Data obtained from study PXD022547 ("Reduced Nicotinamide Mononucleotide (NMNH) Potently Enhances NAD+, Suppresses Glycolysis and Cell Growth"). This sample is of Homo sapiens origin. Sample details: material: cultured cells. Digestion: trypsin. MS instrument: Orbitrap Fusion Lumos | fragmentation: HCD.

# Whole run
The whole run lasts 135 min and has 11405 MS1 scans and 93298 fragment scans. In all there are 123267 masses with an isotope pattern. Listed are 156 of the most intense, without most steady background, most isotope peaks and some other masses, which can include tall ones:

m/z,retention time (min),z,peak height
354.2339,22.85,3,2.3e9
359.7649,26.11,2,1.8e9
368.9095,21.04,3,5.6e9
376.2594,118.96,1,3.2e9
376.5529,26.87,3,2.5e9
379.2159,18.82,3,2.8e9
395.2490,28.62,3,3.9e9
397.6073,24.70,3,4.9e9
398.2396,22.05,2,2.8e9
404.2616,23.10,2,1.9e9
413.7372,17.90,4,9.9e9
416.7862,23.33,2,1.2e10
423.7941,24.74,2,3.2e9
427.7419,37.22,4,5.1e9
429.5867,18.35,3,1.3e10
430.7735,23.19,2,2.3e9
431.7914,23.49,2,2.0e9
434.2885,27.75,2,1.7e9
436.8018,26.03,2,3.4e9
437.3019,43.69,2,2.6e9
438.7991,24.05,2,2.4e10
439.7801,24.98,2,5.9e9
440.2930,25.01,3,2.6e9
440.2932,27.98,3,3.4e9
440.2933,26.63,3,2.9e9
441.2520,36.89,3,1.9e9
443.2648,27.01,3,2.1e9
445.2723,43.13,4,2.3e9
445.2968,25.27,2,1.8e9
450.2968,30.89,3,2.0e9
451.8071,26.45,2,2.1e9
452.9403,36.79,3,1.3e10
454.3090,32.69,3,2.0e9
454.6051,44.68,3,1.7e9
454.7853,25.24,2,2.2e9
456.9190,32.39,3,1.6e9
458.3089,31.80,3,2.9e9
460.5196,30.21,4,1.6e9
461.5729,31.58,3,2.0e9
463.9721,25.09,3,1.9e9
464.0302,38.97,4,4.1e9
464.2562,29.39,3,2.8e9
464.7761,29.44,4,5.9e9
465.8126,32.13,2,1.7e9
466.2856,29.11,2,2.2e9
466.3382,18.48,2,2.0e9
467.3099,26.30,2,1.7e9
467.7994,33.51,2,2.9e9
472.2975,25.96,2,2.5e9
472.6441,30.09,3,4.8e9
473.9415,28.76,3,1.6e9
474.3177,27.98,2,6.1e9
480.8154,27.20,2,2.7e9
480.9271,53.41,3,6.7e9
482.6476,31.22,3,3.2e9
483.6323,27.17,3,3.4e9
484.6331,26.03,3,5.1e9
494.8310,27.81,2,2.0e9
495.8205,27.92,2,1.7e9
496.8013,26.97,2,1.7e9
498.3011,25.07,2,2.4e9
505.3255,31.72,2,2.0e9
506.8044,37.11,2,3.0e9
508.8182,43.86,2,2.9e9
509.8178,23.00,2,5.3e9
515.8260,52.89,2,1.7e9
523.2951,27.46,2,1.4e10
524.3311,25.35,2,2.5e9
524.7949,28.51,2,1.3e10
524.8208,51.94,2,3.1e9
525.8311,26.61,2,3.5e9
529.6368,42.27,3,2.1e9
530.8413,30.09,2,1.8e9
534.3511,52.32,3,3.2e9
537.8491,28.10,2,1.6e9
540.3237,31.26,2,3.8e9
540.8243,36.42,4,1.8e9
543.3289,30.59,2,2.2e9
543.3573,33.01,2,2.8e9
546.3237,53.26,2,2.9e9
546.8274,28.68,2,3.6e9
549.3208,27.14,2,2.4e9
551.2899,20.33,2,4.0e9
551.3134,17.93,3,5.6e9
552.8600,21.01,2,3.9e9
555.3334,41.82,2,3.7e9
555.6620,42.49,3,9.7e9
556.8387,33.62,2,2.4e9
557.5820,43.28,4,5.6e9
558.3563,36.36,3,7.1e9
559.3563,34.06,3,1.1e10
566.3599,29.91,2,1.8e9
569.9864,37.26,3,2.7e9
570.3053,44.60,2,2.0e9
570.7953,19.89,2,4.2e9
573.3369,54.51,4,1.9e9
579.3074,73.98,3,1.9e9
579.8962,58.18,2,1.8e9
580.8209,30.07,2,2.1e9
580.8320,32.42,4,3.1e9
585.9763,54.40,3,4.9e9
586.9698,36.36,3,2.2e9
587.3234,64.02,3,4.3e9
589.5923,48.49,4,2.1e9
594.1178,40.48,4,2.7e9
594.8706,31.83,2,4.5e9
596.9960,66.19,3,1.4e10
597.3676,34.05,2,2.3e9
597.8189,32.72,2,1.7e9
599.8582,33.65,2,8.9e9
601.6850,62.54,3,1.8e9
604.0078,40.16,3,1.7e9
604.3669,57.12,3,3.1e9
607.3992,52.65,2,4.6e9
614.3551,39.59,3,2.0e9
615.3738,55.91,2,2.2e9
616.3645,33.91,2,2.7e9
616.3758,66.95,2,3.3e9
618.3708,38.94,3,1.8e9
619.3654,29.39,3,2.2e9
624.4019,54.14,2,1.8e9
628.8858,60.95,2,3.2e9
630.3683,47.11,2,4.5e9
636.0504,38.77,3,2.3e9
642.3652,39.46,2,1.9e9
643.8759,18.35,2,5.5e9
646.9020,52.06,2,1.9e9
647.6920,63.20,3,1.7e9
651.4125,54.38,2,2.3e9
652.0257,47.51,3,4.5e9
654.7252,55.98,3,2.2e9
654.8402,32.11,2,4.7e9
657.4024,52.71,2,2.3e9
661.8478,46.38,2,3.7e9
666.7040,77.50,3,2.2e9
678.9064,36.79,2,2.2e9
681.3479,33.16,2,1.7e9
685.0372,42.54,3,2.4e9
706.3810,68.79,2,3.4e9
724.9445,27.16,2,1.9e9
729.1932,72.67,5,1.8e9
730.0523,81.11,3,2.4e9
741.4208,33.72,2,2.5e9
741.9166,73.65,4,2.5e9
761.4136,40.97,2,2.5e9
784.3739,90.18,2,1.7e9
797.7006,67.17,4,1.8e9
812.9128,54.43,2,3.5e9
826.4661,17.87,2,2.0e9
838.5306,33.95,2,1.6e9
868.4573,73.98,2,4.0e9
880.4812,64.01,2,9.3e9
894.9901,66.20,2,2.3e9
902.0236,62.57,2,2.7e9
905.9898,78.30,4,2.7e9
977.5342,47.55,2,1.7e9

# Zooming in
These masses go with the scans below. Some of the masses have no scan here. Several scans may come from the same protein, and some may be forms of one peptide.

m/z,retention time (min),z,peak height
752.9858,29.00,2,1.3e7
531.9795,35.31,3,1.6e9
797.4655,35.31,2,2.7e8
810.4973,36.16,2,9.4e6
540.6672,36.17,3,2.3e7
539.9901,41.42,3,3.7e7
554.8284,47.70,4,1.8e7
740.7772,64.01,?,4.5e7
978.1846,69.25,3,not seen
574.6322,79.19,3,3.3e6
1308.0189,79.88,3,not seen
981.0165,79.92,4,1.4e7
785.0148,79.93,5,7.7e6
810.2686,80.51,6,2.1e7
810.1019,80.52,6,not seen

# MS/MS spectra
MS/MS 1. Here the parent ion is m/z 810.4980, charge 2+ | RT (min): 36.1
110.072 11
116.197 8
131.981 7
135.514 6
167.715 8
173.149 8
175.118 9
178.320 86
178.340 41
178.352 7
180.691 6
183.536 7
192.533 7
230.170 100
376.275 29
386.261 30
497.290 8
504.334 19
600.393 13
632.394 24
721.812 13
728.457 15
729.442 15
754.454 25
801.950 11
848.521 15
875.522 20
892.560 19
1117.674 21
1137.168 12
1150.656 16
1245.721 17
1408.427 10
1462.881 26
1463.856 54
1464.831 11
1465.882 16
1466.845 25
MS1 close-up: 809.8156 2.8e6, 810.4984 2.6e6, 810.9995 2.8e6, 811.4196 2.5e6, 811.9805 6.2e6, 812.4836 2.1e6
Sequences that fit:
1. IK[+229.1629]EQFLQQK[+229.1629]: firm, 99%
Source protein: Golgin subfamily A member 3 (GOLGA3, Q08378)
Fragment assignments:
230.170: tag ion
376.275: y(1)
504.334: y(2)
600.393: b(3)
632.394: y(3)
728.457: b(4)
875.522: b(5)
892.560: y(5)

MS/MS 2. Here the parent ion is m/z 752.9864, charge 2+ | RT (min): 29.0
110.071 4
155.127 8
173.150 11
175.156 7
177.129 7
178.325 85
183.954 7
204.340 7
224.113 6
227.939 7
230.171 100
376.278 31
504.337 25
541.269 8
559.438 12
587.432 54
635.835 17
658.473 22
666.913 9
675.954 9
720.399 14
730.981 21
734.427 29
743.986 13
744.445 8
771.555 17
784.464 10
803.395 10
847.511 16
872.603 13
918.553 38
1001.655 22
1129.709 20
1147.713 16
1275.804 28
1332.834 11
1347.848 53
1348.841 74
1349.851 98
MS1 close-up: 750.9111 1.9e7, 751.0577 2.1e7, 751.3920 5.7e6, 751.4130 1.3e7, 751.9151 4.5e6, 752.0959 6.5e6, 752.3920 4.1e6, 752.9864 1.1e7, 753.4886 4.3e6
Sequences that fit:
1. [+229.1629]-K[+229.1629]AITEQK[+229.1629]: firm, 99%
Source protein: Golgin subfamily A member 3 (GOLGA3, Q08378)
Fragment assignments:
230.171: tag ion
376.278: y(1)
504.337: y(2)
559.438: a(1)
587.432: b(1)
658.473: b(2)
734.427: y(4)
743.986: p-H2O^2+
771.555: b(3)
847.511: y(5)
872.603: b(4)
918.553: y(6)
1001.655: b(5)
1129.709: b(6)

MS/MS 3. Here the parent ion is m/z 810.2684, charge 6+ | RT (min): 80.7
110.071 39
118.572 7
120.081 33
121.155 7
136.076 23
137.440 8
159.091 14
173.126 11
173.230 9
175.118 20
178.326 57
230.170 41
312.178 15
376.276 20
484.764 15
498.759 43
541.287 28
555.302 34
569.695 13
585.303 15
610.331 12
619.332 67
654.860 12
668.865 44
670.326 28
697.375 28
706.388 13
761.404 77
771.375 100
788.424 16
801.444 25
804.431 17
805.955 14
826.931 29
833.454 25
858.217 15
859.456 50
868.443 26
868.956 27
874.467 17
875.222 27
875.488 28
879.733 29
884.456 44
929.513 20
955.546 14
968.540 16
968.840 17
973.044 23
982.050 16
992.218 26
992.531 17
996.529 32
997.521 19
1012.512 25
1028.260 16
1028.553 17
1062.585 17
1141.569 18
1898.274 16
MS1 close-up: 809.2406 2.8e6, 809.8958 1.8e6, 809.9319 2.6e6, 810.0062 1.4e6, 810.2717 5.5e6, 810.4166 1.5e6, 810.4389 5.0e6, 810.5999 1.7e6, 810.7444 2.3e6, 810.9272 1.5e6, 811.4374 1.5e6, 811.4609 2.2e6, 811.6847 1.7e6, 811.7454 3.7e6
Sequences that fit:
1. [+229.1629]-LQGEMAHIQVGQMTQAGLLEHLK[+229.1629]LENVSLSQQLTETQHR isolated at M+2: good, 85%
Source protein: Golgin subfamily A member 3 (GOLGA3, Q08378)
Fragment assignments:
110.071: imm H
175.118: y(1)
230.170: tag ion
312.178: y(2)
498.759: b(7)^2+
541.287: y(4)
555.302: b(8)^2+
610.331: b(9)-H2O^2+
619.332: b(9)^2+
668.865: b(10)^2+
670.326: y(5)
697.375: b(11)^2+
761.404: b(12)^2+
771.375: y(6)
788.424: b(5)
826.931: b(13)^2+
859.456: b(6)
868.443: b(14)-H2O^2+
884.456: y(7)
1012.512: y(8)

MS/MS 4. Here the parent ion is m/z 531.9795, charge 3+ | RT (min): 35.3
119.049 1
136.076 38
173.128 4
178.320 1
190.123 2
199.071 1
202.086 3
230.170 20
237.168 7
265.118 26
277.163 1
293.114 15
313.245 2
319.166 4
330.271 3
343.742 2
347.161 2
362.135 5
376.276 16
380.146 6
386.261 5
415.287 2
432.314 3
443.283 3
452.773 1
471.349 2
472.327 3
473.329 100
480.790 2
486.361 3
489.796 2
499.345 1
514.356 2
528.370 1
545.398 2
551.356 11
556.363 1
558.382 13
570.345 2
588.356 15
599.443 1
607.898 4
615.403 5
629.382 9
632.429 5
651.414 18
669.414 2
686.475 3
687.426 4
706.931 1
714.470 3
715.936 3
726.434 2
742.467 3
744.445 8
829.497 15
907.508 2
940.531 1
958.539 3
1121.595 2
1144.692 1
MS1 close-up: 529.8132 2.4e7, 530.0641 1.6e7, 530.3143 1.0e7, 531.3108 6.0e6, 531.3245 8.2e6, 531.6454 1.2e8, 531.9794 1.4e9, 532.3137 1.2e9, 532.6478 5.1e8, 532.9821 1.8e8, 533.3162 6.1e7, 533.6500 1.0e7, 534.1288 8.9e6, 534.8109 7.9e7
Sequences that fit:
1. YESLK[+229.1629]GVDPK[+229.1629]: firm, 99%
Source protein: Large ribosomal subunit protein eL29 (RPL29, P47914)
Fragment assignments:
136.076: imm Y
230.170: tag ion
237.168: y(2)^2+
265.118: a(2)
293.114: b(2)
362.135: b(3)-H2O
376.276: y(1)
380.146: b(3)
415.287: K[+229.1629]G internal
471.349: LK[+229.1629] internal
473.329: y(2)
514.356: K[+229.1629]GV internal
528.370: LK[+229.1629]G internal
551.356: y(6)^2+
558.382: SLK[+229.1629] internal
570.345: y(3)-H2O
588.356: y(3)
607.898: y(7)^2+
615.403: SLK[+229.1629]G internal
629.382: K[+229.1629]GVD internal
651.414: y(8)^2+
669.414: y(4)-H2O
687.426: y(4)
706.931: y(9)-H2O^2+
715.936: y(9)^2+
726.434: y(5)-H2O
744.445: y(5)
907.508: b(6)
1121.595: b(8)

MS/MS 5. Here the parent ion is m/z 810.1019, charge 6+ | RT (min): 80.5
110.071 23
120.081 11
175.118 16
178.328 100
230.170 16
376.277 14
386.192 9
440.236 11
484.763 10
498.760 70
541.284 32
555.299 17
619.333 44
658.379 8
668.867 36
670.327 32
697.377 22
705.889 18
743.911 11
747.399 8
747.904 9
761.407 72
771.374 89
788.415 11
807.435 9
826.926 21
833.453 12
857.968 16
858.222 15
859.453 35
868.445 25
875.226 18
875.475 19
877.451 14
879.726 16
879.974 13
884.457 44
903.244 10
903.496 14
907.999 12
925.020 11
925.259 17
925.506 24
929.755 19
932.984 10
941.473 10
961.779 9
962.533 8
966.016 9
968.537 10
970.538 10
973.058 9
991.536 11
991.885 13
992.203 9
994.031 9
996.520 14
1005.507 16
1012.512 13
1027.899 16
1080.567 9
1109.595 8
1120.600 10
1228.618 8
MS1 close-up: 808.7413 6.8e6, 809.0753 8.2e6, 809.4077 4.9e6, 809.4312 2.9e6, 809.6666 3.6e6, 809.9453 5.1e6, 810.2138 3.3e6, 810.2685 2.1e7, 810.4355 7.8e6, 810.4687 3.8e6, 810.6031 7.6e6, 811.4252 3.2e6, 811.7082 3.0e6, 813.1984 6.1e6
Sequences that fit:
1. [+229.1629]-LQGEMAHIQVGQMTQAGLLEHLK[+229.1629]LENVSLSQQLTETQHR isolated at M+1: firm, 98%
Source protein: Golgin subfamily A member 3 (GOLGA3, Q08378)
Fragment assignments:
110.071: imm H
175.118: y(1)
230.170: tag ion
386.192: y(6)^2+
440.236: y(3)
498.760: b(7)^2+
541.284: y(4)
555.299: b(8)^2+
619.333: b(9)^2+
668.867: b(10)^2+
670.327: y(5)
697.377: b(11)^2+
761.407: b(12)^2+
771.374: y(6)
788.415: b(5)
826.926: b(13)^2+
859.453: b(6)
868.445: b(14)-H2O^2+
877.451: b(14)^2+
884.457: y(7)
941.473: b(15)^2+
991.536: b(23)^3+
991.885: y(24)^3+
996.520: b(7)
1005.507: b(17)^2+
1012.512: y(8)
1109.595: b(8)
1120.600: y(17)^2+

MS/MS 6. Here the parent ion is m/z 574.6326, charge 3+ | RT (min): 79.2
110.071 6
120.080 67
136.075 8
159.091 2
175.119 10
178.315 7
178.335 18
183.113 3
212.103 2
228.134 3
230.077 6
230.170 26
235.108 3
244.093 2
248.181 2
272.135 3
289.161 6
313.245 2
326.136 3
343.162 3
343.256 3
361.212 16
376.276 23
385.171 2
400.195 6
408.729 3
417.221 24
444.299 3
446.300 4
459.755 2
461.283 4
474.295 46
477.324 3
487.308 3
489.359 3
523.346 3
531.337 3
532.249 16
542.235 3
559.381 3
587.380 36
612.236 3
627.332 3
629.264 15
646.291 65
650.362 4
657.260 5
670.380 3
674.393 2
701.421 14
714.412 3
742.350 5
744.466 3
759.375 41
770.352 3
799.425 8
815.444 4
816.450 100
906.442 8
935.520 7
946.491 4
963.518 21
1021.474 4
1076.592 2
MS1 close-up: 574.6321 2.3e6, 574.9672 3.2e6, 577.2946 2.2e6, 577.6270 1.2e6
Sequences that fit:
1. [+229.1629]-MLLNDFLNDQNR: firm, 99%
Source protein: Hydroxymethylglutaryl-CoA synthase, cytoplasmic (HMGCS1, Q01581)
Fragment assignments:
120.080: imm F
175.119: y(1)
228.134: LN internal
230.077: ND internal
230.170: tag ion
244.093: DQ internal
272.135: y(2)-NH3
289.161: y(2)
343.162: LND internal
361.212: b(1)
400.195: y(3)-NH3
417.221: y(3)
446.300: a(2)
474.295: b(2)
532.249: y(4)
559.381: a(3)
587.380: b(3)
629.264: y(5)-NH3
646.291: y(5)
701.421: b(4)
742.350: y(6)-NH3
759.375: y(6)
799.425: b(5)-NH3
816.450: b(5)
906.442: y(7)
935.520: a(6)
946.491: b(6)-NH3
963.518: b(6)
1021.474: y(8)

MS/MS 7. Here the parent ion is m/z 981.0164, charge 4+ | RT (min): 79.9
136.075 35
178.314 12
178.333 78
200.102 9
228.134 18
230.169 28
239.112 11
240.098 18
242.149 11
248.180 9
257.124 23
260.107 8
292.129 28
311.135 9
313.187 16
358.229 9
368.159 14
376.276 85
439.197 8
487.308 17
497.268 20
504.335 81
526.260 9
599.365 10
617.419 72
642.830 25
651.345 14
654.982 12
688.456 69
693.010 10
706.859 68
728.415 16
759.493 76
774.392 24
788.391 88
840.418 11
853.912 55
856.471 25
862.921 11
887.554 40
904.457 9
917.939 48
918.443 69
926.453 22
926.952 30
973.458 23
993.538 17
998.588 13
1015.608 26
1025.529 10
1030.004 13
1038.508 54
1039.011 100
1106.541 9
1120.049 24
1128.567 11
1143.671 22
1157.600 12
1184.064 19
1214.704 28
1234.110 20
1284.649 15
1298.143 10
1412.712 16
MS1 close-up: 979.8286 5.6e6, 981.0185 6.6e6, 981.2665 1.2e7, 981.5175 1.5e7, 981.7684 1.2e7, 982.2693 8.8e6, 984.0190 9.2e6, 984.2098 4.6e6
Sequences that fit:
1. [+229.1629]-QLQEQHYQQYMQQLYQVQLAQQQAALQK[+229.1629]: firm, 99%
Source protein: Golgi resident protein GCP60 (ACBD3, Q9H3P7)
Fragment assignments:
136.075: imm Y
200.102: AQ internal
228.134: QV internal
230.169: tag ion
242.149: LQ internal
257.124: QQ internal
260.107: MQ internal
292.129: YQ internal
313.187: QLA internal
358.229: b(1)
376.276: y(1)
487.308: y(2)-NH3
497.268: b(6)^2+
504.335: y(2)
599.365: b(3)
617.419: y(3)
642.830: b(8)^2+
688.456: y(4)
706.859: b(9)^2+
728.415: b(4)
759.493: y(5)
788.391: b(10)^2+
853.912: b(11)^2+
856.471: b(5)
887.554: y(6)
917.939: b(12)^2+
918.443: b(12)^2+ isotope
973.458: b(13)-NH3^2+
993.538: b(6)
998.588: y(7)-NH3
1015.608: y(7)
1030.004: b(14)-NH3^2+
1038.508: b(14)^2+
1039.011: b(14)^2+ isotope
1120.049: b(15)^2+
1143.671: y(8)
1184.064: b(16)^2+
1214.704: y(9)
1284.649: b(8)
1412.712: b(9)

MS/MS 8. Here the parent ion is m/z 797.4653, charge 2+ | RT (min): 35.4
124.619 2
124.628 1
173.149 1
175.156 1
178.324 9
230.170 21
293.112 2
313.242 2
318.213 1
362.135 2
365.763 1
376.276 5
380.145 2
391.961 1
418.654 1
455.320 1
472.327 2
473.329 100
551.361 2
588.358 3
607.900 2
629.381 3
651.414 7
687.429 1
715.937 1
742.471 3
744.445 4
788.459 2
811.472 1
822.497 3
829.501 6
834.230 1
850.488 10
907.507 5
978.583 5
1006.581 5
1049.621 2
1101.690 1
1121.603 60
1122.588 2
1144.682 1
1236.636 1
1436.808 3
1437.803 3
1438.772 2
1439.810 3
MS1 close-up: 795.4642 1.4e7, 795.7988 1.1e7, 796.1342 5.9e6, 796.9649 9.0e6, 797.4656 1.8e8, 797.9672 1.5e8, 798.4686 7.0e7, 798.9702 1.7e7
The same neutral mass as scan 4, in a different charge state and at about the same time. The peaks in common include that scan's y(2), y(3), y(4), y(5), y(6)^2+, y(7)^2+, y(8)^2+ and y(9)^2+.
Sequences that fit:
1. YESLK[+229.1629]GVDPK[+229.1629]: firm, 99%
Source protein: Large ribosomal subunit protein eL29 (RPL29, P47914)
Fragment assignments:
230.170: tag ion
293.112: b(2)
362.135: b(3)-H2O
376.276: y(1)
380.145: b(3)
455.320: y(2)-H2O
473.329: y(2)
551.361: y(6)^2+
588.358: y(3)
607.900: y(7)^2+
629.381: K[+229.1629]GVD internal
651.414: y(8)^2+
687.429: y(4)
715.937: y(9)^2+
744.445: y(5)
788.459: p-H2O^2+
822.497: a(5)
850.488: b(5)
907.507: b(6)
978.583: a(7)
1006.581: b(7)
1101.690: y(6)
1121.603: b(8)

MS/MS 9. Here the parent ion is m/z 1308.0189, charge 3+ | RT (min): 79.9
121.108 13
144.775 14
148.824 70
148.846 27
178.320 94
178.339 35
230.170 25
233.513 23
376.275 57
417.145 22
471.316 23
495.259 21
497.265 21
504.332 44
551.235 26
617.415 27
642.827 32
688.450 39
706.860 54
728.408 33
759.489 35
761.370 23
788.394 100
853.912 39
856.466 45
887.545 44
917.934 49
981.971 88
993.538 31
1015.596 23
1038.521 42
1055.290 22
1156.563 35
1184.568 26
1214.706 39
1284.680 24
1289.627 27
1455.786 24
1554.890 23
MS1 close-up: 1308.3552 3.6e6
Sequences that fit:
1. [+229.1629]-QLQEQHYQQYMQQLYQVQLAQQQAALQK[+229.1629] isolated at M+1: good, 95%
Source protein: Golgi resident protein GCP60 (ACBD3, Q9H3P7)
Fragment assignments:
230.170: tag ion
376.275: y(1)
471.316: b(2)
497.265: b(6)^2+
504.332: y(2)
617.415: y(3)
642.827: b(8)^2+
688.450: y(4)
706.860: b(9)^2+
728.408: b(4)
759.489: y(5)
788.394: b(10)^2+
853.912: b(11)^2+
856.466: b(5)
887.545: y(6)
917.934: b(12)^2+
981.971: b(13)^2+
993.538: b(6)
1015.596: y(7)
1038.521: b(14)^2+
1214.706: y(9)
1554.890: y(12)

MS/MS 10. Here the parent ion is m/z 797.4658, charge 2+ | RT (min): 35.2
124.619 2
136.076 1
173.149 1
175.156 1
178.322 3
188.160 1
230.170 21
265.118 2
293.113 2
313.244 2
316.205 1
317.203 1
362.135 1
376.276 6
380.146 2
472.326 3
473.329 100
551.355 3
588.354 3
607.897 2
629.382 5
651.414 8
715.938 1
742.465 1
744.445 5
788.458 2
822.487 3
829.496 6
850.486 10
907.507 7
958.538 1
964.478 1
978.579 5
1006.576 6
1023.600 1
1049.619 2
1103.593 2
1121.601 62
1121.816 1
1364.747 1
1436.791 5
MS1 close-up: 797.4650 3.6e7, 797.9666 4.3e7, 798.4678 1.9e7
The same neutral mass as scan 4, in a different charge state and at about the same time. Shared peaks include scan 4's y(1), y(2), y(3), y(5), y(6)^2+, y(7)^2+, y(8)^2+ and y(9)^2+.
Sequences that fit:
1. YESLK[+229.1629]GVDPK[+229.1629]: firm, 99%
Source protein: Large ribosomal subunit protein eL29 (RPL29, P47914)
Fragment assignments:
136.076: imm Y
230.170: tag ion
265.118: a(2)
293.113: b(2)
362.135: b(3)-H2O
376.276: y(1)
380.146: b(3)
473.329: y(2)
551.355: y(6)^2+
588.354: y(3)
607.897: y(7)^2+
629.382: K[+229.1629]GVD internal
651.414: y(8)^2+
715.938: y(9)^2+
744.445: y(5)
788.458: p-H2O^2+
822.487: a(5)
850.486: b(5)
907.507: b(6)
978.579: a(7)
1006.576: b(7)
1103.593: b(8)-H2O
1121.601: b(8)

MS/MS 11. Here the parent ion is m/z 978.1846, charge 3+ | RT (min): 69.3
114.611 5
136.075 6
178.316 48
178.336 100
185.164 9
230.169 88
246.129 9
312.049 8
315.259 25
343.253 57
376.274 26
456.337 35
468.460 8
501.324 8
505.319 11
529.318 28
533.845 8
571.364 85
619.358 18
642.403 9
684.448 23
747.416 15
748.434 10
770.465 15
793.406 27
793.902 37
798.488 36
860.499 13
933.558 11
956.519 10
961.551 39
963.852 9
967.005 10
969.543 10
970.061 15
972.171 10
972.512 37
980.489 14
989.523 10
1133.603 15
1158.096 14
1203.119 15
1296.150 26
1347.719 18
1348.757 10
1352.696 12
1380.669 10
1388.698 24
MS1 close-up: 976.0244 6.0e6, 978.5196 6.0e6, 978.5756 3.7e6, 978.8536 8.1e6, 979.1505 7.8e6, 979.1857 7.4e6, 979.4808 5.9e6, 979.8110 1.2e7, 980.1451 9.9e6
Sequences that fit:
1. [+229.1629]-LGELQGEAASREDTIC[+57.0215]LLQNEK[+229.1629]: firm, 99%
Source protein: Golgin subfamily A member 3 (GOLGA3, Q08378)
Fragment assignments:
230.169: tag ion
315.259: a(1)
343.253: b(1)
376.274: y(1)
501.324: a(3)
505.319: y(2)
529.318: b(3)
619.358: y(3)
642.403: b(4)
747.416: y(4)
770.465: b(5)
793.406: b(13)^2+
793.902: b(13)^2+ isotope
860.499: y(5)
956.519: b(7)
972.171: p-H2O^3+
972.512: p-NH3^3+
980.489: b(16)^2+
1133.603: y(7)

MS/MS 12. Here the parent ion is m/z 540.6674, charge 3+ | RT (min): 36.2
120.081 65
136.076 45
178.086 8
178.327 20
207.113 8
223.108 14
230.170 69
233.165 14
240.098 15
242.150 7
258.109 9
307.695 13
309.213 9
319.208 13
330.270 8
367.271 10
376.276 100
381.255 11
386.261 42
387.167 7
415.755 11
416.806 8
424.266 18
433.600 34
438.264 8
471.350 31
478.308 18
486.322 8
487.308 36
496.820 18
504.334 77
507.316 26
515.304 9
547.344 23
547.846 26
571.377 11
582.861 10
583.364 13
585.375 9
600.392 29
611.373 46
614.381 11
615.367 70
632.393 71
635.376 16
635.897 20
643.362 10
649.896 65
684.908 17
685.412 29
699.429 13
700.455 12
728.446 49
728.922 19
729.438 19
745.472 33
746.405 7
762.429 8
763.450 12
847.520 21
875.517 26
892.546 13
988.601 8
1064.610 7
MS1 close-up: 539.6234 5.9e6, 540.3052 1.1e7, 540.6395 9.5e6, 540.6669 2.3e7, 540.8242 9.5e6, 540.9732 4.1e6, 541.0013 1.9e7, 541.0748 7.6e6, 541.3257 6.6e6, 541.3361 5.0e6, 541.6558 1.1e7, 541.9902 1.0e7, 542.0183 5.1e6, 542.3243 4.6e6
Same neutral mass as scan 1, in a different charge state and at about the same time. Recurring here: that scan's b(3), b(4), b(5), y(1), y(2), y(3) and y(5).
Sequences that fit:
1. IK[+229.1629]EQFLQQK[+229.1629]: firm, 99%
Source protein: Golgin subfamily A member 3 (GOLGA3, Q08378)
Fragment assignments:
120.081: imm F
230.170: tag ion
240.098: EQ-H2O internal
242.150: LQ internal
258.109: EQ internal
376.276: y(1)
438.264: b(5)^2+
471.350: b(2)
486.322: y(2)-H2O
487.308: y(2)-NH3
504.334: y(2)
583.364: b(3)-NH3
600.392: b(3)
614.381: y(3)-H2O
615.367: y(3)-NH3
632.393: y(3)
700.455: a(4)
728.446: b(4)
745.472: y(4)
762.429: K[+229.1629]EQF internal
847.520: a(5)
875.517: b(5)
892.546: y(5)
988.601: b(6)

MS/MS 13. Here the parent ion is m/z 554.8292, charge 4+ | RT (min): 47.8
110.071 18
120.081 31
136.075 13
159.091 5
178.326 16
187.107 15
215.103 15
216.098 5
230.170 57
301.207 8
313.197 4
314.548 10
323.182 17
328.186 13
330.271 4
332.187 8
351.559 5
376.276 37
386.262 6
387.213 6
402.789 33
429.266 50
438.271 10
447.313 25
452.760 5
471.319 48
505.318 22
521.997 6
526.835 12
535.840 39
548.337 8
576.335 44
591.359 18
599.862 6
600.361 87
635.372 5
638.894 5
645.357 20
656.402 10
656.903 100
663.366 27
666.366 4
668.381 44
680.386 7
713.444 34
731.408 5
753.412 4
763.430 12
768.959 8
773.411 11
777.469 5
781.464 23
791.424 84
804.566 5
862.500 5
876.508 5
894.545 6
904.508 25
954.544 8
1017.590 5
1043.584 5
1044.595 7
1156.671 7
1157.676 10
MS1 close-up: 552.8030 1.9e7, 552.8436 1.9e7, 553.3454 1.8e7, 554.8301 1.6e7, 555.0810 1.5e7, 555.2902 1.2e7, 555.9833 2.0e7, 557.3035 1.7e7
Sequences that fit:
1. [+229.1629]-AQFSQILEEHK[+229.1629]AK[+229.1629]: firm, 99%
Source protein: SH3 domain-binding protein 5-like (SH3BP5L, Q7L8J4)
Fragment assignments:
110.071: imm H
120.081: imm F
216.098: SQ internal
230.170: tag ion
301.207: b(1)
314.548: y(4)^3+
376.276: y(1)
402.789: y(3)^2+
429.266: b(2)
438.271: y(7)^3+
447.313: y(2)
471.319: y(4)^2+
526.835: y(5)-H2O^2+
535.840: y(5)^2+
548.337: a(3)
576.335: b(3)
591.359: y(6)-H2O^2+
600.361: y(6)^2+
635.372: a(4)
645.357: b(4)-H2O
656.903: y(7)^2+
663.366: b(4)
713.444: y(8)^2+
753.412: EEHK[+229.1629] internal
763.430: a(5)
768.959: y(9)-NH3^2+
773.411: b(5)-H2O
777.469: y(9)^2+
791.424: b(5)
804.566: y(3)
876.508: a(6)
904.508: b(6)
1017.590: b(7)

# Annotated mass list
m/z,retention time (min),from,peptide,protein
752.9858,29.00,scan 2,[+229.1629]-K[+229.1629]AITEQK[+229.1629],GOLGA3
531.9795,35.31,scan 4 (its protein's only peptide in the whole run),YESLK[+229.1629]GVDPK[+229.1629],RPL29 (rests on one peptide)
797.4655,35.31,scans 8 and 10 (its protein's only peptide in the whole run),YESLK[+229.1629]GVDPK[+229.1629],RPL29 (rests on one peptide)
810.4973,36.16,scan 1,IK[+229.1629]EQFLQQK[+229.1629],GOLGA3
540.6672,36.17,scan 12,IK[+229.1629]EQFLQQK[+229.1629],GOLGA3
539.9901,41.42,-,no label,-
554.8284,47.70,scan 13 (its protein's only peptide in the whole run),[+229.1629]-AQFSQILEEHK[+229.1629]AK[+229.1629],SH3BP5L (rests on one peptide)
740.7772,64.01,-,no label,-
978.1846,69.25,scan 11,[+229.1629]-LGELQGEAASREDTIC[+57.0215]LLQNEK[+229.1629],GOLGA3
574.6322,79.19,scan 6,[+229.1629]-MLLNDFLNDQNR,HMGCS1
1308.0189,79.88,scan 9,[+229.1629]-QLQEQHYQQYMQQLYQVQLAQQQAALQK[+229.1629] isolated at M+1,ACBD3
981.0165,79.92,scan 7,[+229.1629]-QLQEQHYQQYMQQLYQVQLAQQQAALQK[+229.1629],ACBD3
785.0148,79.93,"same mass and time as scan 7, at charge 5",[+229.1629]-QLQEQHYQQYMQQLYQVQLAQQQAALQK[+229.1629],ACBD3
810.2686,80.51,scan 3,[+229.1629]-LQGEMAHIQVGQMTQAGLLEHLK[+229.1629]LENVSLSQQLTETQHR isolated at M+2,GOLGA3
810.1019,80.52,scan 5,[+229.1629]-LQGEMAHIQVGQMTQAGLLEHLK[+229.1629]LENVSLSQQLTETQHR isolated at M+1,GOLGA3

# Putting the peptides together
- Scans 1, 2, 3, 5, 11 and 12: 4 peptides of Golgin subfamily A member 3 (GOLGA3, Q08378). These scans cover residues 592-630, 754-775, 841-849 and 969-975 of its 1498 residues.